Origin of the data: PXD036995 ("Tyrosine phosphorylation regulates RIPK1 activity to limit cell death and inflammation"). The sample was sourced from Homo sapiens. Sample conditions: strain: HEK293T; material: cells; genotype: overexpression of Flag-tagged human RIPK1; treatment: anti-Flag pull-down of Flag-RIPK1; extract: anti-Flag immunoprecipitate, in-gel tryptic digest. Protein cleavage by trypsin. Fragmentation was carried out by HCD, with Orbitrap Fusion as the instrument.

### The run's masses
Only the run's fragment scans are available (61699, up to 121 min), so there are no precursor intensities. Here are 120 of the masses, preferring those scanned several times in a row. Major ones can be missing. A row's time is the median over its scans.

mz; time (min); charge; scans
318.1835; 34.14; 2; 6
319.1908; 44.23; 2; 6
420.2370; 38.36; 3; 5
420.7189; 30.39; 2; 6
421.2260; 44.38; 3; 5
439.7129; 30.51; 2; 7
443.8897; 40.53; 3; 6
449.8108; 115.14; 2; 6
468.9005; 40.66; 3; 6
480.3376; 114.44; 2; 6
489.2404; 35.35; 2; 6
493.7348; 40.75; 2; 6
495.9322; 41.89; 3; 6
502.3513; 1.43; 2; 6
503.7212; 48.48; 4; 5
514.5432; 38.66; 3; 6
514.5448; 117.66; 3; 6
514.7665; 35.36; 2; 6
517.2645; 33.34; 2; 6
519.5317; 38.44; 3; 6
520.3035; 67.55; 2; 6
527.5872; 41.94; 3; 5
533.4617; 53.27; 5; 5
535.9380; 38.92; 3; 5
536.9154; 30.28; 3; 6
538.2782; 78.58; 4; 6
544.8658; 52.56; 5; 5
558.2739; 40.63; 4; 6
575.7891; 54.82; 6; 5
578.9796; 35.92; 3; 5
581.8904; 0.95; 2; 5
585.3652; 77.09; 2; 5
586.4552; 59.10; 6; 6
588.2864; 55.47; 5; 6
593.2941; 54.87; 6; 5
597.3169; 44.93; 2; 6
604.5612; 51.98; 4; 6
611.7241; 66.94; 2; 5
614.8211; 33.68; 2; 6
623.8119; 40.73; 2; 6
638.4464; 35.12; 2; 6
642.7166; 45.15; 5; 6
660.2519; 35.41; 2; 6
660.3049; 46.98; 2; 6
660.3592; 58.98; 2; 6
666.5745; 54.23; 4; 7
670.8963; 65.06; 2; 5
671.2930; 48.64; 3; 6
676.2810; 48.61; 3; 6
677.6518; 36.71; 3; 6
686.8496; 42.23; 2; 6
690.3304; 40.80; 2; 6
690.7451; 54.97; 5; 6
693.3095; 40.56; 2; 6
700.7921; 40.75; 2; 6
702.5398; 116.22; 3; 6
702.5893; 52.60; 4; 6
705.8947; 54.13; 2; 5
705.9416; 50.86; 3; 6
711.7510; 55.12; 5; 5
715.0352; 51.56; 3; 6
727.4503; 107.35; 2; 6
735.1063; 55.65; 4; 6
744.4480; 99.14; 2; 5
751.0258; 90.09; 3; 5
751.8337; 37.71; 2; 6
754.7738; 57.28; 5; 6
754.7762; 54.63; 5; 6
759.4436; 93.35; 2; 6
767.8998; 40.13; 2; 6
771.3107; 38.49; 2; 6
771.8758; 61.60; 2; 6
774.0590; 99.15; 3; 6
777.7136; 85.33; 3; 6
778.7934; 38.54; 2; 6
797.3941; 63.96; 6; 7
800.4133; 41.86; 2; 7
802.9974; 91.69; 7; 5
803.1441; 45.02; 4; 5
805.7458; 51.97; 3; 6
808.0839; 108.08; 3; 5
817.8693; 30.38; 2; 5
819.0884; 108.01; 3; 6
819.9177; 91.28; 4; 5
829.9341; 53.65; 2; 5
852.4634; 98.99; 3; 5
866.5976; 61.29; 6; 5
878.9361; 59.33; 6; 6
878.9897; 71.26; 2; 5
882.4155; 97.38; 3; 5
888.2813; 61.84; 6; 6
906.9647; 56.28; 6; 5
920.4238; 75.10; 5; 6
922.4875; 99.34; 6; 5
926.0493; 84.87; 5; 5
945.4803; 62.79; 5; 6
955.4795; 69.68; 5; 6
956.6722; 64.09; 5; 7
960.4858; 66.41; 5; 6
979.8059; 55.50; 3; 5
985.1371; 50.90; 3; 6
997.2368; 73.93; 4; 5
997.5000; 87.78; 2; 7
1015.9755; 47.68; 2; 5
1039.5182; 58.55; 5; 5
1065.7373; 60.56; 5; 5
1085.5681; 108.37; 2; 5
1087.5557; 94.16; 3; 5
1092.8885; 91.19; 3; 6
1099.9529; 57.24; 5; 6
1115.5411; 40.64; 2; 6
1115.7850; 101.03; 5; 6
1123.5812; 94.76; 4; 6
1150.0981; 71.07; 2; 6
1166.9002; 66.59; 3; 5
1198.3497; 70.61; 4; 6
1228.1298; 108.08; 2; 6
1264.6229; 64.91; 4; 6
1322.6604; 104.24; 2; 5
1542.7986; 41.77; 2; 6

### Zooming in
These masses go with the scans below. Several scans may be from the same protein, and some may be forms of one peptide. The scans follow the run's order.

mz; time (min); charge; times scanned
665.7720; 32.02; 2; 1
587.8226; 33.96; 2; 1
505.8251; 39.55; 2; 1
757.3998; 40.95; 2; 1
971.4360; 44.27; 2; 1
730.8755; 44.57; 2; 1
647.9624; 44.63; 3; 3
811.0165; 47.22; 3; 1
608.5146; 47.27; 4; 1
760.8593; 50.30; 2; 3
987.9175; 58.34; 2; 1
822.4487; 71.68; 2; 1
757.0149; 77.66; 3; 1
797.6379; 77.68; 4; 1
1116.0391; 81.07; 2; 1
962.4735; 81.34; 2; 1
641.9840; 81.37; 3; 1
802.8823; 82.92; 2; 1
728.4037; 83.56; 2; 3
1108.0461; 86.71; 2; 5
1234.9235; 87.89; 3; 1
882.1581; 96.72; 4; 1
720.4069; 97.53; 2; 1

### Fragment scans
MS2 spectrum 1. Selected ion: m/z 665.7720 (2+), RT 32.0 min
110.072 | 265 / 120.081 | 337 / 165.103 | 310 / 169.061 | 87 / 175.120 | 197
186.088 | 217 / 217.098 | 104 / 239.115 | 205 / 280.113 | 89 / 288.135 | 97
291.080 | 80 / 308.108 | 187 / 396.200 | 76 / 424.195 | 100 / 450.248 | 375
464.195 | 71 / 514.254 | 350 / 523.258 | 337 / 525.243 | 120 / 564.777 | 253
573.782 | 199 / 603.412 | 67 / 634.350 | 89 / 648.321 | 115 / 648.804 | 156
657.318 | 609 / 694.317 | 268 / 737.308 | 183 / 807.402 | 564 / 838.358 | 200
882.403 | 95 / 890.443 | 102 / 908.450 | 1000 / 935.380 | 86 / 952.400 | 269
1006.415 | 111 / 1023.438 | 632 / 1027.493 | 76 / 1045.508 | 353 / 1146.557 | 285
Candidate: FC(+57.02)ANTC(+71.04)VEC(+57.02)R
Confidence: 75%
Protein: Isoform 1 of Four and a half LIM domains protein 1 (FHL1, Q13642-1) (or a close relative), if the peptide is right
What each peak is: 175.120 = y(1), 464.195 = y(3), 737.308 = y(5), 838.358 = y(6), 952.400 = y(7), 1023.438 = y(8), 308.108 = b(2), 935.380 = y(7)-NH3, 1006.415 = y(8)-NH3, 280.113 = a(2), 120.081 = imm F

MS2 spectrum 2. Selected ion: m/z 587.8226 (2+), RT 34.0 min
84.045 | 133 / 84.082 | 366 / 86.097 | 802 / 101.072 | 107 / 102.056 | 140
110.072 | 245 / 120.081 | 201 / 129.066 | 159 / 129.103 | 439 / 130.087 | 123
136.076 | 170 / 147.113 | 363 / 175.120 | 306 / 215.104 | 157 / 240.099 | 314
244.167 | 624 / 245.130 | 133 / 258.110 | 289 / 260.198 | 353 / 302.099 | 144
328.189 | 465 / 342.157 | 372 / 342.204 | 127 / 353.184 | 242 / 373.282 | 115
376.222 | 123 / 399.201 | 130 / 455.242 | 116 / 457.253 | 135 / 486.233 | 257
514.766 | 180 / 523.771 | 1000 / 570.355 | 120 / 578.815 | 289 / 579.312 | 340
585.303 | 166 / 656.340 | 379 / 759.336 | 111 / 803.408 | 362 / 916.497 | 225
Candidate: KIAEKDDDLK
Confidence: 90%
Protein: Golgin subfamily A member 4 (GOLGA4, Q13439)
What each peak is: 147.113 = y(1), 260.198 = y(2), 523.771 = y(9)(2+), 570.355 = b(5), 514.766 = b(9)(2+), 129.103 = y(1)-H2O, 130.087 = y(1)-NH3, 578.815 = p-H2O(2+), 579.312 = p-NH3(2+), 84.045 = imm E-H2O, 84.082 = imm K-NH3, 86.097 = imm L/I, 102.056 = imm E
Further peaks fit a co-eluting peptide: EQLFAVSHDK/2 at m/z 587.30, with 258.110 = b(2), 399.201 = y(3), 486.233 = y(4), 656.340 = y(6), 803.408 = y(7)

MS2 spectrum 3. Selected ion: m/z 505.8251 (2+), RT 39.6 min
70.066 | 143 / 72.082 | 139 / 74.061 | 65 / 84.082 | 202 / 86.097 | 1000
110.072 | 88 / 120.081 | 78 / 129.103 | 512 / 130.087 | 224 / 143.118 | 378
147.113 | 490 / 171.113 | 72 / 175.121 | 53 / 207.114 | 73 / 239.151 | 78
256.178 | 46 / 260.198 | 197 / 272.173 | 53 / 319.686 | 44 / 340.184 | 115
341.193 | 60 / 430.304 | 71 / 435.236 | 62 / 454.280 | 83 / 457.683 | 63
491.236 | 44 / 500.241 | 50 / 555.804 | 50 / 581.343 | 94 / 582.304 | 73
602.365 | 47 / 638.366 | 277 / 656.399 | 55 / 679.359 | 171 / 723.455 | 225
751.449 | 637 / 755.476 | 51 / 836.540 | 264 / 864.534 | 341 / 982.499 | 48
Candidate: VRVPEGLLK
Confidence: 99%
Protein: Threonylcarbamoyl-AMP synthase (YRDC, Q86U90)
What each peak is: 147.113 = y(1), 260.198 = y(2), 430.304 = y(4), 656.399 = y(6), 755.476 = y(7), 256.178 = b(2), 581.343 = b(5), 638.366 = b(6), 319.686 = b(6)(2+), 751.449 = b(7), 864.534 = b(8), 129.103 = y(1)-H2O, 130.087 = y(1)-NH3, 239.151 = b(2)-NH3, 723.455 = a(7), 836.540 = a(8), 143.118 = internal GL-CO, 171.113 = internal GL, 70.066 = imm P, 72.082 = imm V, 84.082 = imm K-NH3, 86.097 = imm L/I

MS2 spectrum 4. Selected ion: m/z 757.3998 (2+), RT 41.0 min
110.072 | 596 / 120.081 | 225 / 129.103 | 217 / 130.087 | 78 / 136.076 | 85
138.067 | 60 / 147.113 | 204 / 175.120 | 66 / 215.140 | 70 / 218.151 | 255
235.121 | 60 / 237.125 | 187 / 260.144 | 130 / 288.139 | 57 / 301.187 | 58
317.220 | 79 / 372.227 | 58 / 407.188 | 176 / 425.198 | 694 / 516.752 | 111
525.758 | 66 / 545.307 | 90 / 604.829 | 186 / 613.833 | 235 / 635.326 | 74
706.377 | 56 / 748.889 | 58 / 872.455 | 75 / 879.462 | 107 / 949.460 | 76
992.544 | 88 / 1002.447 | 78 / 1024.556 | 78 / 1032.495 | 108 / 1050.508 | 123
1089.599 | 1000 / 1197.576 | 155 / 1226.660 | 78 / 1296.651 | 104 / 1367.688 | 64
Candidate: C(+71.04)LHPLANETFVAK
Confidence: 75%
Protein: Isoform 1 of Four and a half LIM domains protein 1 (FHL1, Q13642-1) (or a close relative), if the peptide is right
What each peak is: 147.113 = y(1), 218.151 = y(2), 317.220 = y(3), 879.462 = y(8), 992.544 = y(9), 1089.599 = y(10), 545.307 = y(10)(2+), 1226.660 = y(11), 613.833 = y(11)(2+), 288.139 = b(2), 425.198 = b(3), 706.377 = b(6), 949.460 = b(8), 1050.508 = b(9), 525.758 = b(9)(2+), 1197.576 = b(10), 1296.651 = b(11), 1367.688 = b(12), 129.103 = y(1)-H2O, 130.087 = y(1)-NH3, 604.829 = y(11)-H2O(2+), 407.188 = b(3)-H2O, 1032.495 = b(9)-H2O, 516.752 = b(9)-H2O(2+), 260.144 = a(2), 748.889 = p-NH3(2+), 235.121 = internal HP, 110.072 = imm H, 120.081 = imm F

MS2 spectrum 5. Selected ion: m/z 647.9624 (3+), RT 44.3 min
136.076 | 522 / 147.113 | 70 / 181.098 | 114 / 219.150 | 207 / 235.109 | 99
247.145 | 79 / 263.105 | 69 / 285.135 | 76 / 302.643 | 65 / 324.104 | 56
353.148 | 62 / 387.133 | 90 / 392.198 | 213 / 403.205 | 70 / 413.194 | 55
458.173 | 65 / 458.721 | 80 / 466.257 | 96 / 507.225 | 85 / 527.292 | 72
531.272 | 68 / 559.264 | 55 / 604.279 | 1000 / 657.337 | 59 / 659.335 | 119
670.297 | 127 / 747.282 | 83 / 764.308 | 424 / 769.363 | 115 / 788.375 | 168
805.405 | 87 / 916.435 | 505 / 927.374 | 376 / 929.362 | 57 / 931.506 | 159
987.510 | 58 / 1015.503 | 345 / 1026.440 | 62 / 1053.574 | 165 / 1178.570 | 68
Candidate: FVFHQEQVYC(+57.02)PDC(+71.04)AK
Confidence: 75%
Protein: Isoform 1 of Four and a half LIM domains protein 1 (FHL1, Q13642-1) (or a close relative), if the peptide is right
What each peak is: 147.113 = y(1), 392.198 = y(3), 507.225 = y(4), 604.279 = y(5), 302.643 = y(5)(2+), 764.308 = y(6), 927.374 = y(7), 1026.440 = y(8), 247.145 = b(2), 531.272 = b(4), 659.335 = b(5), 788.375 = b(6), 916.435 = b(7), 458.721 = b(7)(2+), 1015.503 = b(8), 1178.570 = b(9), 747.282 = y(6)-NH3, 219.150 = a(2), 987.510 = a(8), 285.135 = internal FH, 324.104 = internal YC(+57.02), 387.133 = internal PDC(+71.04), 413.194 = internal FHQ, 458.173 = internal PDC(+71.04)A, 136.076 = imm Y

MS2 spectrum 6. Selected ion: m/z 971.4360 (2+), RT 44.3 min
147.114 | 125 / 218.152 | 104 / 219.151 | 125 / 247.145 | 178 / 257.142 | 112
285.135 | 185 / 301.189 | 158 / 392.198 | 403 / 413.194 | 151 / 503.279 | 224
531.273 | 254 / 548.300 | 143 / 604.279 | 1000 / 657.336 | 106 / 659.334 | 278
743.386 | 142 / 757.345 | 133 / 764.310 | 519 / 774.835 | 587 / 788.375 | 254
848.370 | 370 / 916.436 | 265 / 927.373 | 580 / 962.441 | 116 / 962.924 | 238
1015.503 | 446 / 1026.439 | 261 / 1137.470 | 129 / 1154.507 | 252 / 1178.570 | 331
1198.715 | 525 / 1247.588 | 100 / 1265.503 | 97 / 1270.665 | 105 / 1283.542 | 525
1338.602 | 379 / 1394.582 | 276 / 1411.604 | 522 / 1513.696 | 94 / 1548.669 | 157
Candidate: FVFHQEQVYC(+57.02)PDC(+71.04)AK
Confidence: 90%
Protein: Isoform 1 of Four and a half LIM domains protein 1 (FHL1, Q13642-1) (or a close relative)
What each peak is: 147.114 = y(1), 218.152 = y(2), 392.198 = y(3), 604.279 = y(5), 764.310 = y(6), 927.373 = y(7), 1026.439 = y(8), 1154.507 = y(9), 1283.542 = y(10), 1411.604 = y(11), 1548.669 = y(12), 774.835 = y(12)(2+), 848.370 = y(13)(2+), 247.145 = b(2), 531.273 = b(4), 659.334 = b(5), 788.375 = b(6), 916.436 = b(7), 1015.503 = b(8), 1178.570 = b(9), 1338.602 = b(10), 1137.470 = y(9)-NH3, 1394.582 = y(11)-NH3, 219.151 = a(2), 503.279 = a(4), 962.441 = p-H2O(2+), 962.924 = p-NH3(2+), 257.142 = internal FH-CO, 285.135 = internal FH, 413.194 = internal FHQ

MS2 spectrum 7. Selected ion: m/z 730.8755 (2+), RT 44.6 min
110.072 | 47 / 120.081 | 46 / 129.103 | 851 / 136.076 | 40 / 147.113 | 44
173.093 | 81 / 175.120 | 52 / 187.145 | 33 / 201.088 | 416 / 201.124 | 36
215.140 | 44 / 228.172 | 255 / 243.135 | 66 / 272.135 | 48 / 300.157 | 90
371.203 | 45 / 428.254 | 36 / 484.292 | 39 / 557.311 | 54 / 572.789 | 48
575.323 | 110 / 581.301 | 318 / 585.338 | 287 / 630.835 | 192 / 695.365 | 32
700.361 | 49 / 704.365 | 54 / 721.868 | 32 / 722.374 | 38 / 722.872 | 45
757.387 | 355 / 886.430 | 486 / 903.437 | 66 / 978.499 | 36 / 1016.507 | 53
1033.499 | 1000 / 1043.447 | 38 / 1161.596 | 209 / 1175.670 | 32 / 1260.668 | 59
Candidate: LEMAIAFHSNAEK
Confidence: 90%
Protein: SEC14 domain and spectrin repeat-containing protein 1 (SESTD1, Q86VW0)
What each peak is: 147.113 = y(1), 903.437 = y(8), 1016.507 = y(9), 243.135 = b(2), 129.103 = y(1)-H2O, 215.140 = a(2), 721.868 = p-H2O(2+), 110.072 = imm H, 120.081 = imm F, 722.374 = p-H2O(2+)+i, 722.872 = p-H2O(2+)+2i

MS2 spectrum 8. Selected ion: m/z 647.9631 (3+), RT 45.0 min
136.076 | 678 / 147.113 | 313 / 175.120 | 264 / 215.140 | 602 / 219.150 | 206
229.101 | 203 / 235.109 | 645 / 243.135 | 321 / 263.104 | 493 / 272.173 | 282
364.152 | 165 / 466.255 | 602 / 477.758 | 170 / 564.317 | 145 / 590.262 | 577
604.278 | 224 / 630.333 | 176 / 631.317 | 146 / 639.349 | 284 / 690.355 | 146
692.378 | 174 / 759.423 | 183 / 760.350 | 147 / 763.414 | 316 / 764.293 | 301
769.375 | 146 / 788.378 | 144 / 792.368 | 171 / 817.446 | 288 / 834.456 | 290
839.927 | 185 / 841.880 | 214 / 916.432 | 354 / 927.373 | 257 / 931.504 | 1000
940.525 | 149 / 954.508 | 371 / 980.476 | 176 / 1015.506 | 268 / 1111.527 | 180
Candidate: FVFHQEQVYC(+71.04)PDC(+57.02)AK
Confidence: 40%
Protein: Isoform 1 of Four and a half LIM domains protein 1 (FHL1, Q13642-1) (or a close relative), if the peptide is right
What each peak is: 147.113 = y(1), 590.262 = y(5), 927.373 = y(7), 788.378 = b(6), 916.432 = b(7), 1015.506 = b(8), 219.150 = a(2), 136.076 = imm Y

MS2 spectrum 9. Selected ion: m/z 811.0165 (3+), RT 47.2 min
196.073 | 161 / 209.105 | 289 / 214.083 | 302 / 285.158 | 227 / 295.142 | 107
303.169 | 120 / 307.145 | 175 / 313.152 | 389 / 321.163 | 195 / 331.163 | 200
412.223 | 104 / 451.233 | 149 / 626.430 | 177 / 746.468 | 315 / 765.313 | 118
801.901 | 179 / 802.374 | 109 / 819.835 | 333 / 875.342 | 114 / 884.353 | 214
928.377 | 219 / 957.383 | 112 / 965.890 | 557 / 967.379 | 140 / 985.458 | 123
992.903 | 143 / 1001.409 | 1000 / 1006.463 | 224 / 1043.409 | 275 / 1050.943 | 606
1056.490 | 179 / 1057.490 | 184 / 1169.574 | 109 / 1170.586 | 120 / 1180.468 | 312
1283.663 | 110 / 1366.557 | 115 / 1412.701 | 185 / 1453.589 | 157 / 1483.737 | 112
Candidate: GSSVVAYEGQSWHDYC(+57.02)FHC(+71.04)K
Confidence: 75%
Protein: Isoform 1 of Four and a half LIM domains protein 1 (FHL1, Q13642-1) (or a close relative), if the peptide is right
What each peak is: 321.163 = y(2), 765.313 = y(5), 928.377 = y(6), 1043.409 = y(7), 1180.468 = y(8), 1366.557 = y(9), 1453.589 = y(10), 819.835 = y(12)(2+), 884.353 = y(13)(2+), 965.890 = y(14)(2+), 1001.409 = y(15)(2+), 1050.943 = y(16)(2+), 331.163 = b(4), 875.342 = y(13)-H2O(2+), 957.383 = y(14)-NH3(2+), 992.903 = y(15)-NH3(2+), 214.083 = b(3)-H2O, 313.152 = b(4)-H2O, 412.223 = b(5)-H2O, 303.169 = a(4)

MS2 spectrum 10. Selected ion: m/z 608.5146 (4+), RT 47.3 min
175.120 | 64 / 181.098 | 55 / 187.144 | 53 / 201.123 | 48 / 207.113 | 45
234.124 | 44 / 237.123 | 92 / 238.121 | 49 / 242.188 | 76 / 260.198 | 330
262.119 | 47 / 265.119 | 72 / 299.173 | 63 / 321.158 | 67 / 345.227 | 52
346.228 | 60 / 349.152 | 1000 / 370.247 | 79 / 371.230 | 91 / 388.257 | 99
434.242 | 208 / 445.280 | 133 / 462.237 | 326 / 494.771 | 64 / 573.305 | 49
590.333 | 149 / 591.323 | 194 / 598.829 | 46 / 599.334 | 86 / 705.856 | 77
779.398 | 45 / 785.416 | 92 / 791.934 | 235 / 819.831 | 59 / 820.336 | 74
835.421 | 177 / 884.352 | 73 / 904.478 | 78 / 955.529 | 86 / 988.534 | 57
Candidate: GSSVVAYEGQSWHDYC(+57.02)FHC(+71.04)K
Confidence: 35%
Protein: Isoform 1 of Four and a half LIM domains protein 1 (FHL1, Q13642-1) (or a close relative), if the peptide is right
What each peak is: 321.158 = y(2), 819.831 = y(12)(2+), 884.352 = y(13)(2+), 820.336 = y(12)(2+)+i

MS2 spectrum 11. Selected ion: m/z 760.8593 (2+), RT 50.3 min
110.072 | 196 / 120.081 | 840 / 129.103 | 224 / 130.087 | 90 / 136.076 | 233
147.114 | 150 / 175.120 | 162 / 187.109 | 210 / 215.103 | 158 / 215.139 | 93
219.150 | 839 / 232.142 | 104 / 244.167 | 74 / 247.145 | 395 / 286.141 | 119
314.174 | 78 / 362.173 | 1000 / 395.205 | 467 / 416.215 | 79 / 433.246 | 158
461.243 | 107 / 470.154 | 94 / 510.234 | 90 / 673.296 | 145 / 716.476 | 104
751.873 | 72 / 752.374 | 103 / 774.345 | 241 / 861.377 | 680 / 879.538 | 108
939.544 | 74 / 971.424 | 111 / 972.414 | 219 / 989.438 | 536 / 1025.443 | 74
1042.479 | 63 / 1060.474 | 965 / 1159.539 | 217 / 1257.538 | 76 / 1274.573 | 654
Candidate: FVDVAQSTYDYGR
Confidence: 99%
Protein: SEC14 domain and spectrin repeat-containing protein 1 (SESTD1, Q86VW0)
What each peak is: 175.120 = y(1), 232.142 = y(2), 395.205 = y(3), 510.234 = y(4), 673.296 = y(5), 774.345 = y(6), 861.377 = y(7), 989.438 = y(8), 1060.474 = y(9), 1159.539 = y(10), 1274.573 = y(11), 247.145 = b(2), 362.173 = b(3), 461.243 = b(4), 971.424 = y(8)-H2O, 972.414 = y(8)-NH3, 1257.538 = y(11)-NH3, 219.150 = a(2), 433.246 = a(4), 187.109 = internal VD-CO, 215.103 = internal VD, 286.141 = internal DVA, 314.174 = internal VDV, 120.081 = imm F, 136.076 = imm Y

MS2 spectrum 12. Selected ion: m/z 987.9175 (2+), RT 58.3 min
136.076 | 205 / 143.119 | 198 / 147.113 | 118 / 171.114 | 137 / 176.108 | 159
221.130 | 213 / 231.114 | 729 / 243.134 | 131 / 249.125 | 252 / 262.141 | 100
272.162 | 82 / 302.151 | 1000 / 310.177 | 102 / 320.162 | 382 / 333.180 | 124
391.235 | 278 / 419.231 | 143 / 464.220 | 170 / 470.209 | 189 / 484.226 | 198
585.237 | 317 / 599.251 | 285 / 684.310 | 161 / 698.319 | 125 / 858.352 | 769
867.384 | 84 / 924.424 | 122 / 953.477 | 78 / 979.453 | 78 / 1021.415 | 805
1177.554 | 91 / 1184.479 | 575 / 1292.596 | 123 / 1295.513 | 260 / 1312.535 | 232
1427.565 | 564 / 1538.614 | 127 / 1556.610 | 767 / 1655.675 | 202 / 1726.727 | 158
Candidate: FTAVEDQYYC(+71.04)VDC(+57.02)YK
Confidence: 90%
Protein: Isoform 1 of Four and a half LIM domains protein 1 (FHL1, Q13642-1) (or a close relative)
What each peak is: 147.113 = y(1), 310.177 = y(2), 470.209 = y(3), 585.237 = y(4), 684.310 = y(5), 858.352 = y(6), 1021.415 = y(7), 1184.479 = y(8), 1312.535 = y(9), 1427.565 = y(10), 1556.610 = y(11), 1655.675 = y(12), 1726.727 = y(13), 249.125 = b(2), 320.162 = b(3), 419.231 = b(4), 1295.513 = y(9)-NH3, 231.114 = b(2)-H2O, 302.151 = b(3)-H2O, 221.130 = a(2), 391.235 = a(4), 143.119 = internal AV-CO, 171.114 = internal AV, 272.162 = internal TAV, 136.076 = imm Y

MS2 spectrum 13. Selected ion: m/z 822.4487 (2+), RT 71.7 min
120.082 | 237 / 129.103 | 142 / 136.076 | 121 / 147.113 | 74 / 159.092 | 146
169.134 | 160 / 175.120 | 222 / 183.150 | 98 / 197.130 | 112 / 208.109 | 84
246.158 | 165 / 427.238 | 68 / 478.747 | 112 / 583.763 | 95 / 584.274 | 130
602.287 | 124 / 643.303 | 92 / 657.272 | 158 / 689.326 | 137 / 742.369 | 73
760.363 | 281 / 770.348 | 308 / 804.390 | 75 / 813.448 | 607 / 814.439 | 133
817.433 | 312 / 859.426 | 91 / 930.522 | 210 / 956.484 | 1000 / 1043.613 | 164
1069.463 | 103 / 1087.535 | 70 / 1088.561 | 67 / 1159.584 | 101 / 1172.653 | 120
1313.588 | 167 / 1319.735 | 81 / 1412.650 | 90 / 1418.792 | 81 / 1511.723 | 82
Candidate: QPVFELLGHTYAIR
Confidence: 90%
Protein: Peroxisomal targeting signal 2 receptor (PEX7, O00628)
What each peak is: 175.120 = y(1), 817.433 = y(7), 930.522 = y(8), 1043.613 = y(9), 1172.653 = y(10), 1319.735 = y(11), 1418.792 = y(12), 208.109 = b(2)-H2O, 584.274 = b(5)-NH3, 813.448 = p-H2O(2+), 120.082 = imm F, 136.076 = imm Y
Further peaks fit a co-eluting peptide: FNEEHIPDSPFVVPVASPSGDAR/3 at m/z 823.07, with 246.158 = y(2), 657.272 = b(5), 689.326 = y(7), 760.363 = y(8), 770.348 = b(6), 956.484 = y(10), 1069.463 = b(9), 1313.588 = b(11), 1511.723 = b(13)

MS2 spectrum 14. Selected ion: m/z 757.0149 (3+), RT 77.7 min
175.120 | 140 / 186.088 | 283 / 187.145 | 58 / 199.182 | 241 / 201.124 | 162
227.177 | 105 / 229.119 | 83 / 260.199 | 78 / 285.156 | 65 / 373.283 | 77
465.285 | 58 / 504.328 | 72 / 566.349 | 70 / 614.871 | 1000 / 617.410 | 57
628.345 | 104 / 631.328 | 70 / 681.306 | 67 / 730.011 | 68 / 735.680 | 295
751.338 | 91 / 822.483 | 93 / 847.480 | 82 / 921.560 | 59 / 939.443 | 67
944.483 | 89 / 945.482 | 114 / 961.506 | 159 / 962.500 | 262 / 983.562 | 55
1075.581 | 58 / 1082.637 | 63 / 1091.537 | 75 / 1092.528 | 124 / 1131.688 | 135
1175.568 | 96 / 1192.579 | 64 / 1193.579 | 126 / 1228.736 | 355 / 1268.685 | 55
Candidate: no reliable match

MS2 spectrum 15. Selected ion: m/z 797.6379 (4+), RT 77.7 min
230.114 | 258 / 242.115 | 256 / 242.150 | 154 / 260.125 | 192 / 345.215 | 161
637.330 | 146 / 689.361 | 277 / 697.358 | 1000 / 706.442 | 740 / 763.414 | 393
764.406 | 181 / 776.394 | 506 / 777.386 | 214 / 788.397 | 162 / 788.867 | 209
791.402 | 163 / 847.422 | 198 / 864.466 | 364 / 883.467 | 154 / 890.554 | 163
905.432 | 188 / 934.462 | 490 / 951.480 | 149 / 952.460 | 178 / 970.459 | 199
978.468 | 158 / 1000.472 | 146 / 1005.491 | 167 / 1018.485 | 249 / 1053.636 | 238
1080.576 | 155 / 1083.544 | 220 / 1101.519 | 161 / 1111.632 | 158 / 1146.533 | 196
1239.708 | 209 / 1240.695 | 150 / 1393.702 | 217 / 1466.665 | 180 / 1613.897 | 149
Candidate: GHESIIYSTIWSPHIPGC(+57.02)FASASGDQTLR
Confidence: 90%
Protein: Peroxisomal targeting signal 2 receptor (PEX7, O00628)
What each peak is: 689.361 = y(6), 776.394 = y(7), 847.422 = y(8), 934.462 = y(9), 1005.491 = y(10), 1466.665 = y(14), 637.330 = b(6), 1018.485 = b(18)(2+), 970.459 = b(9)-H2O, 1083.544 = b(10)-H2O, 230.114 = internal ASA

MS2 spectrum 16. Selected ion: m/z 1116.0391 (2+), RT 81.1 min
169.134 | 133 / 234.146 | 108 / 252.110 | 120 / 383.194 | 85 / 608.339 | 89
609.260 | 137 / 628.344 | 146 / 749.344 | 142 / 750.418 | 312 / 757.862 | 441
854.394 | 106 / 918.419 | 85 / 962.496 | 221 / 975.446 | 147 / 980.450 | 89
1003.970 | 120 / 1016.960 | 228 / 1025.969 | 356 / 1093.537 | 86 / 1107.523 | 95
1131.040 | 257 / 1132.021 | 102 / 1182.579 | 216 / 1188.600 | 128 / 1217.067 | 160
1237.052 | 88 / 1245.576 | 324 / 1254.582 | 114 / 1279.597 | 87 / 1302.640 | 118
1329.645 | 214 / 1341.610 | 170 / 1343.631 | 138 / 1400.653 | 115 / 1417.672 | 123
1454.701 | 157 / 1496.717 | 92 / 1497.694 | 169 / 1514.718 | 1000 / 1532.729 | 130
Candidate: DLYANTVLSGGTTM(+15.99)YPGIADR
Confidence: 40%
Protein: Actin, cytoplasmic 2 (ACTG1, P63261) (or a close relative), if the peptide is right
What each peak is: 628.344 = y(6), 1254.582 = y(12), 1341.610 = y(13), 1454.701 = y(14), 1107.523 = p-NH3(2+)

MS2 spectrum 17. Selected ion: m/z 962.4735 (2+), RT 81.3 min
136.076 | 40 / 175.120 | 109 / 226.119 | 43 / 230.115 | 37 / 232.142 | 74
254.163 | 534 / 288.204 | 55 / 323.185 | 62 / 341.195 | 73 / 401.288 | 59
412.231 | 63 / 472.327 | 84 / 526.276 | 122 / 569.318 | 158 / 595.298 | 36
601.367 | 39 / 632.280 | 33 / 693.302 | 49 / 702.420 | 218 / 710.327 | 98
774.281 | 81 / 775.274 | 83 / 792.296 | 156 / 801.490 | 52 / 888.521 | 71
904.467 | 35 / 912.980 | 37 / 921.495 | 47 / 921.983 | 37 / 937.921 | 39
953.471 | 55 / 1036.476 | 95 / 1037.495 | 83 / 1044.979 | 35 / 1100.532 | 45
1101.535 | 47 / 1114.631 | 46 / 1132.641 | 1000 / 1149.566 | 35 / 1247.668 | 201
Candidate: RPSANC(+47.98)DPFSVTEALIR
Confidence: 90%
Protein: Glutamine synthetase (GLUL, P15104)
What each peak is: 175.120 = y(1), 288.204 = y(2), 401.288 = y(3), 472.327 = y(4), 601.367 = y(5), 702.420 = y(6), 801.490 = y(7), 888.521 = y(8), 1132.641 = y(10), 1247.668 = y(11), 254.163 = b(2), 341.195 = b(3), 412.231 = b(4), 526.276 = b(5), 792.296 = b(7), 1114.631 = y(10)-H2O, 323.185 = b(3)-H2O, 774.281 = b(7)-H2O, 775.274 = b(7)-NH3, 953.471 = p-H2O(2+)

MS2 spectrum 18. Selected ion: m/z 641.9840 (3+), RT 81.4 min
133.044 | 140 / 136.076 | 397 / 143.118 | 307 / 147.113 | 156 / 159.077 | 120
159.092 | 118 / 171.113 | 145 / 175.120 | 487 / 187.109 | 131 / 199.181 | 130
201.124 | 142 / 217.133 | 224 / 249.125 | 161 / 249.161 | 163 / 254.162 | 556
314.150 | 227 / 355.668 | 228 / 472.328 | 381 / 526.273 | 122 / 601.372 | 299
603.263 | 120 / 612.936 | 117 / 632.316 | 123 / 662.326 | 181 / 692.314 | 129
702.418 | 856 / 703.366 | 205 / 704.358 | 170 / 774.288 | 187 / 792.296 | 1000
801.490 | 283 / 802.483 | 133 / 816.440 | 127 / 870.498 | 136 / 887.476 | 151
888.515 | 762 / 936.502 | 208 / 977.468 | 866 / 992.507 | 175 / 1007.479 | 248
The same neutral mass as scan 17, in a different charge state and at about the same time. The peaks in common include that scan's b(5), b(7), y(1), y(4), y(5), y(6), y(7) and y(8).
Candidate: RPSANC(+47.98)DPFSVTEALIR
Confidence: 85%
Protein: Glutamine synthetase (GLUL, P15104)
What each peak is: 175.120 = y(1), 472.328 = y(4), 601.372 = y(5), 702.418 = y(6), 801.490 = y(7), 888.515 = y(8), 254.162 = b(2), 526.273 = b(5), 792.296 = b(7), 870.498 = y(8)-H2O, 774.288 = b(7)-H2O, 159.077 = internal SA, 187.109 = internal SV, 201.124 = internal VT

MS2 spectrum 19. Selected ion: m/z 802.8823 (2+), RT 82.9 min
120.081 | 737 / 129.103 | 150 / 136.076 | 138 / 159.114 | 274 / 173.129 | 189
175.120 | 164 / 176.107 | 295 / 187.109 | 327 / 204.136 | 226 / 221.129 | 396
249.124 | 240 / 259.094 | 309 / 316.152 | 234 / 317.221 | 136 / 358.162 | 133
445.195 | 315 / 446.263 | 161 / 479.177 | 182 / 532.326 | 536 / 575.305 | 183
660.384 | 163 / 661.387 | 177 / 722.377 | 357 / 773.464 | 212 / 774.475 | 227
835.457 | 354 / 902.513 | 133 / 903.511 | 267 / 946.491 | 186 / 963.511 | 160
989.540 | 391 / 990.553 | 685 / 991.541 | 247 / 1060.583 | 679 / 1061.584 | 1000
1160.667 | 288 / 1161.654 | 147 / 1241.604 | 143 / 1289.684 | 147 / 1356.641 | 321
Candidate: FTDDYQLFEELGK
Confidence: 99%
Protein: Calcium/calmodulin-dependent protein kinase type II subunit gamma (CAMK2G, Q13555)
What each peak is: 204.136 = y(2), 317.221 = y(3), 446.263 = y(4), 575.305 = y(5), 722.377 = y(6), 835.457 = y(7), 963.511 = y(8), 1241.604 = y(10), 1356.641 = y(11), 249.124 = b(2), 479.177 = b(4), 129.103 = y(1)-H2O, 187.109 = y(2)-NH3, 946.491 = y(8)-NH3, 221.129 = a(2), 120.081 = imm F, 136.076 = imm Y
Further peaks fit a co-eluting peptide: SVEEVASEIQPFLR/2 at m/z 802.43, with 175.120 = y(1), 316.152 = b(3), 445.195 = b(4), 532.326 = y(4), 660.384 = y(5), 773.464 = y(6), 902.513 = y(7), 989.540 = y(8), 1060.583 = y(9)

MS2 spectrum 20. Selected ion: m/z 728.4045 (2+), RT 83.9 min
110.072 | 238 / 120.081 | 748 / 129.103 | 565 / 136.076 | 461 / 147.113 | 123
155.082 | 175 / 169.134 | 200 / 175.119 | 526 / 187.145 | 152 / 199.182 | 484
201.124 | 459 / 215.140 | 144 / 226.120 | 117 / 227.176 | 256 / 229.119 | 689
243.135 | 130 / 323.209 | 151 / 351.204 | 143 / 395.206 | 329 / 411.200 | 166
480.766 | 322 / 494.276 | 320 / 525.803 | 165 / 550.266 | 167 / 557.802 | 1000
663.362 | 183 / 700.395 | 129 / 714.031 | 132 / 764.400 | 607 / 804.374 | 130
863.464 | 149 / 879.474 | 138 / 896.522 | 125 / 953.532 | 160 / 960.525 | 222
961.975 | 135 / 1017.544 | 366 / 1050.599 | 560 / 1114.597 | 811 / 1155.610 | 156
Candidate: DLLPGPVTLVM(+15.99)ER
Confidence: 99%
Protein: Threonylcarbamoyl-AMP synthase (YRDC, Q86U90)
What each peak is: 175.119 = y(1), 550.266 = y(4), 764.400 = y(6), 863.464 = y(7), 960.525 = y(8), 480.766 = y(8)(2+), 1017.544 = y(9), 1114.597 = y(10), 557.802 = y(10)(2+), 229.119 = b(2), 896.522 = y(8)-CH4SO, 1050.599 = y(10)-CH4SO, 525.803 = y(10)-CH4SO(2+), 201.124 = a(2), 155.082 = internal PG, 187.145 = internal TL-CO, 199.182 = internal LL-CO, 215.140 = internal TL, 227.176 = internal LL, 351.204 = internal PGPV

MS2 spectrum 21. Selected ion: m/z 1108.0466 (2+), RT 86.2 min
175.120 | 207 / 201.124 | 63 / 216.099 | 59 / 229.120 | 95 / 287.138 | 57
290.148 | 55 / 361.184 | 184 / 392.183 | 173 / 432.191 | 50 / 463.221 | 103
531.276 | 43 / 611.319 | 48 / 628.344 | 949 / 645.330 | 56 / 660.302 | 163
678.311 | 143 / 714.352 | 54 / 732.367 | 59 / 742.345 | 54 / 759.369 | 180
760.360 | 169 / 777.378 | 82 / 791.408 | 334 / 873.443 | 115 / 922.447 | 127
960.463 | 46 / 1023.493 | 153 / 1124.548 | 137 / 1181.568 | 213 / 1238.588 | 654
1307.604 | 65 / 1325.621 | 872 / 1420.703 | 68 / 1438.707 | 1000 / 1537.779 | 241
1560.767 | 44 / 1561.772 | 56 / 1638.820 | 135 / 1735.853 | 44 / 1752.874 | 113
Candidate: DLYANTVLSGGTTMYPGIADR
Confidence: 99%
Protein: Actin, cytoplasmic 2 (ACTG1, P63261) (or a close relative)
What each peak is: 175.120 = y(1), 290.148 = y(2), 361.184 = y(3), 628.344 = y(6), 791.408 = y(7), 922.447 = y(8), 1023.493 = y(9), 1124.548 = y(10), 1181.568 = y(11), 1238.588 = y(12), 1325.621 = y(13), 1438.707 = y(14), 1537.779 = y(15), 1638.820 = y(16), 1752.874 = y(17), 229.120 = b(2), 392.183 = b(3), 463.221 = b(4), 678.311 = b(6), 777.378 = b(7), 611.319 = y(6)-NH3, 1307.604 = y(13)-H2O, 1420.703 = y(14)-H2O, 1735.853 = y(17)-NH3, 660.302 = b(6)-H2O, 759.369 = b(7)-H2O, 760.360 = b(7)-NH3, 873.443 = b(8)-NH3, 960.463 = b(9)-NH3, 201.124 = a(2), 216.099 = internal NT, 287.138 = internal ANT

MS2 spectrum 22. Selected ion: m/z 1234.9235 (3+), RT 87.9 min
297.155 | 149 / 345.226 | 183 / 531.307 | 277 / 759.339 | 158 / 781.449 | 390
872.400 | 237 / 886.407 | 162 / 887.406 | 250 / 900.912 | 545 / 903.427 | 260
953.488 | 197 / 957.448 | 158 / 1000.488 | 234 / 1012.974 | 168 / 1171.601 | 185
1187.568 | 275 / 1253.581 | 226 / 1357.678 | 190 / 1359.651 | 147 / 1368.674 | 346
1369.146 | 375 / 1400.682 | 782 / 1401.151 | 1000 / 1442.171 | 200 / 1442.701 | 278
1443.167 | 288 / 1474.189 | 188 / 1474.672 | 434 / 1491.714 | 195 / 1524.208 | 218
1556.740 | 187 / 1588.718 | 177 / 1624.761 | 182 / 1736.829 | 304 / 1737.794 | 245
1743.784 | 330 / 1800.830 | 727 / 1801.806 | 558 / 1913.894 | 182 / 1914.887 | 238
Candidate: IAGTNAEVM(+15.99)PAQWEFQIGPC(+57.02)EGISM(+15.99)GDHLWVAR
Confidence: 90%
Protein: Glutamine synthetase (GLUL, P15104)
What each peak is: 345.226 = y(3), 531.307 = y(4), 781.449 = y(6), 953.488 = y(8), 1187.568 = y(10), 1357.678 = y(12), 1743.784 = y(15), 872.400 = y(15)(2+), 1800.830 = y(16), 900.912 = y(16)(2+), 1913.894 = y(17), 957.448 = y(17)(2+), 1474.189 = y(25)(2+), 903.427 = b(9), 1000.488 = b(10), 1736.829 = y(16)-CH4SO, 1012.974 = y(18)-NH3(2+), 1442.171 = y(25)-CH4SO(2+), 886.407 = b(9)-NH3, 297.155 = internal PAQ, 1914.887 = y(17)+i

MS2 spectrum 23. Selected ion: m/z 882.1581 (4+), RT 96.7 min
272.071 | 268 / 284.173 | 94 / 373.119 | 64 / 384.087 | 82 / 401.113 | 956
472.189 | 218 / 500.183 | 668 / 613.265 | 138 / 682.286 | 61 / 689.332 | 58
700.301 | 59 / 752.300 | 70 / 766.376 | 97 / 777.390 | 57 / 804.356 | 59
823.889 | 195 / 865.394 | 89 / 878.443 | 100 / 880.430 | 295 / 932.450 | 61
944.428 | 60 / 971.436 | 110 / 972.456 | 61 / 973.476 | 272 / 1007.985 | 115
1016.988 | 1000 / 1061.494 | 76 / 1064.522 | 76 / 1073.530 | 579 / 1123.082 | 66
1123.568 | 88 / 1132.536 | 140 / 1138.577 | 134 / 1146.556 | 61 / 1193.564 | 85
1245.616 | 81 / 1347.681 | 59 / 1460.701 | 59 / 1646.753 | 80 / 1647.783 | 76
Candidate: FRC(+47.98)PEALFQPSFLGMESC(+57.02)GIHETTFNSIMK
Confidence: 35%
Protein: Actin, cytoplasmic 2 (ACTG1, P63261) (or a close relative), if the peptide is right
What each peak is: 689.332 = y(12)(2+), 971.436 = y(17)(2+), 1193.564 = y(21)(2+), 752.300 = b(6), 865.394 = b(7), 804.356 = y(14)-NH3(2+)

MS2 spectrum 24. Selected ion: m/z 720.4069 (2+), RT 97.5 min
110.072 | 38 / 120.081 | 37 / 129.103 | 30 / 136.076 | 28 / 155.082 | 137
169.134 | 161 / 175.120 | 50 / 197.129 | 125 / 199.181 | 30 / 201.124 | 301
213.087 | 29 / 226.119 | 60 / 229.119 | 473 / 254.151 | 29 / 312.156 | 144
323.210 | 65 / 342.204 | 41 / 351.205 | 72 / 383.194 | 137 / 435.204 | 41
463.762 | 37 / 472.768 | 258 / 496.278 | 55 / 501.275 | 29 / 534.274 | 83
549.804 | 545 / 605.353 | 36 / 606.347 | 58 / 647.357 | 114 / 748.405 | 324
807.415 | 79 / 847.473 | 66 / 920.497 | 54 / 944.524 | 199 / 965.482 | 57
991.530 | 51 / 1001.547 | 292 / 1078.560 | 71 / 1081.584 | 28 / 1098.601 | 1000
Against scan 20, the neutral mass is about 16.00 Da lighter. Recurring here: that scan's b(2) and y(1). Shifted by that mass, divided by the ion's charge: that scan's y(4) to 534.274, y(6) to 748.405, y(7) to 847.473, y(8) to 944.524, y(8)(2+) to 472.768.
Candidate: DLLPGPVTLVMER
Confidence: 99%
Protein: Threonylcarbamoyl-AMP synthase (YRDC, Q86U90)
What each peak is: 175.120 = y(1), 435.204 = y(3), 534.274 = y(4), 647.357 = y(5), 748.405 = y(6), 847.473 = y(7), 944.524 = y(8), 472.768 = y(8)(2+), 1001.547 = y(9), 501.275 = y(9)(2+), 1098.601 = y(10), 549.804 = y(10)(2+), 606.347 = y(11)(2+), 229.119 = b(2), 342.204 = b(3), 496.278 = b(5), 463.762 = y(8)-H2O(2+), 1081.584 = y(10)-NH3, 201.124 = a(2), 155.082 = internal PG, 169.134 = internal PV-CO, 197.129 = internal PV, 254.151 = internal GPV, 351.205 = internal PGPV

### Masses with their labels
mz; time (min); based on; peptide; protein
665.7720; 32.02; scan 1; FC(+57.02)ANTC(+71.04)VEC(+57.02)R (uncertain); FHL1 (or a close relative), if the peptide is right
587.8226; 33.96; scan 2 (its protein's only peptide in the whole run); KIAEKDDDLK; GOLGA4 (rests on one peptide)
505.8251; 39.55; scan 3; VRVPEGLLK; YRDC
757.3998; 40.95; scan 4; C(+71.04)LHPLANETFVAK (uncertain); FHL1 (or a close relative), if the peptide is right
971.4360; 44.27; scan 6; FVFHQEQVYC(+57.02)PDC(+71.04)AK; FHL1 (or a close relative)
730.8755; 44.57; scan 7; LEMAIAFHSNAEK; SESTD1
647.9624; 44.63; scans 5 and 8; FVFHQEQVYC(+57.02)PDC(+71.04)AK (uncertain); FHL1 (or a close relative), if the peptide is right
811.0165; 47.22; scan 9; GSSVVAYEGQSWHDYC(+57.02)FHC(+71.04)K (uncertain); FHL1 (or a close relative), if the peptide is right
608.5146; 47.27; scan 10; GSSVVAYEGQSWHDYC(+57.02)FHC(+71.04)K (only a guess); FHL1 (or a close relative), if the peptide is right
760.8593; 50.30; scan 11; FVDVAQSTYDYGR; SESTD1
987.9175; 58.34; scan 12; FTAVEDQYYC(+71.04)VDC(+57.02)YK; FHL1 (or a close relative)
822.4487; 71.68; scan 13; QPVFELLGHTYAIR; PEX7
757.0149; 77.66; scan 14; not assigned; -
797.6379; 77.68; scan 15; GHESIIYSTIWSPHIPGC(+57.02)FASASGDQTLR; PEX7
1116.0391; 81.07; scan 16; DLYANTVLSGGTTM(+15.99)YPGIADR (only a guess); ACTG1 (or a close relative), if the peptide is right
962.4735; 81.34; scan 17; RPSANC(+47.98)DPFSVTEALIR; GLUL
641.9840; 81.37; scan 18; RPSANC(+47.98)DPFSVTEALIR; GLUL
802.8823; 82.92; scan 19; FTDDYQLFEELGK; CAMK2G
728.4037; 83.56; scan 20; DLLPGPVTLVM(+15.99)ER; YRDC
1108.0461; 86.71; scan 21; DLYANTVLSGGTTMYPGIADR; ACTG1 (or a close relative)
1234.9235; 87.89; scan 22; IAGTNAEVM(+15.99)PAQWEFQIGPC(+57.02)EGISM(+15.99)GDHLWVAR; GLUL
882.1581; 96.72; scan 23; FRC(+47.98)PEALFQPSFLGMESC(+57.02)GIHETTFNSIMK (only a guess); ACTG1 (or a close relative), if the peptide is right
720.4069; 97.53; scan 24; DLLPGPVTLVMER; YRDC

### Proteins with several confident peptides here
- Scans 3, 20 and 24: 2 peptides of Threonylcarbamoyl-AMP synthase (YRDC, Q86U90). These scans cover residues 134-155 of its 279 residues.
- Scans 6 and 12: 2 peptides of Isoform 1 of Four and a half LIM domains protein 1 (FHL1, Q13642-1). These scans cover residues 200-214 and 264-278 of its 280 residues. Each could also come from a close relative. Scans 1, 4, 5, 8, 9 and 10 may belong here too.
- Scans 7 and 11: 2 peptides of SEC14 domain and spectrin repeat-containing protein 1 (SESTD1, Q86VW0). These scans cover residues 544-556 and 601-613 of its 696 residues.
- Scans 13 and 15: 2 peptides of Peroxisomal targeting signal 2 receptor (PEX7, O00628). These scans cover residues 153-181 and 233-246 of its 323 residues.
- Scans 17, 18 and 22: 2 peptides of Glutamine synthetase (GLUL, P15104). These scans cover residues 190-222 and 341-357 of its 373 residues.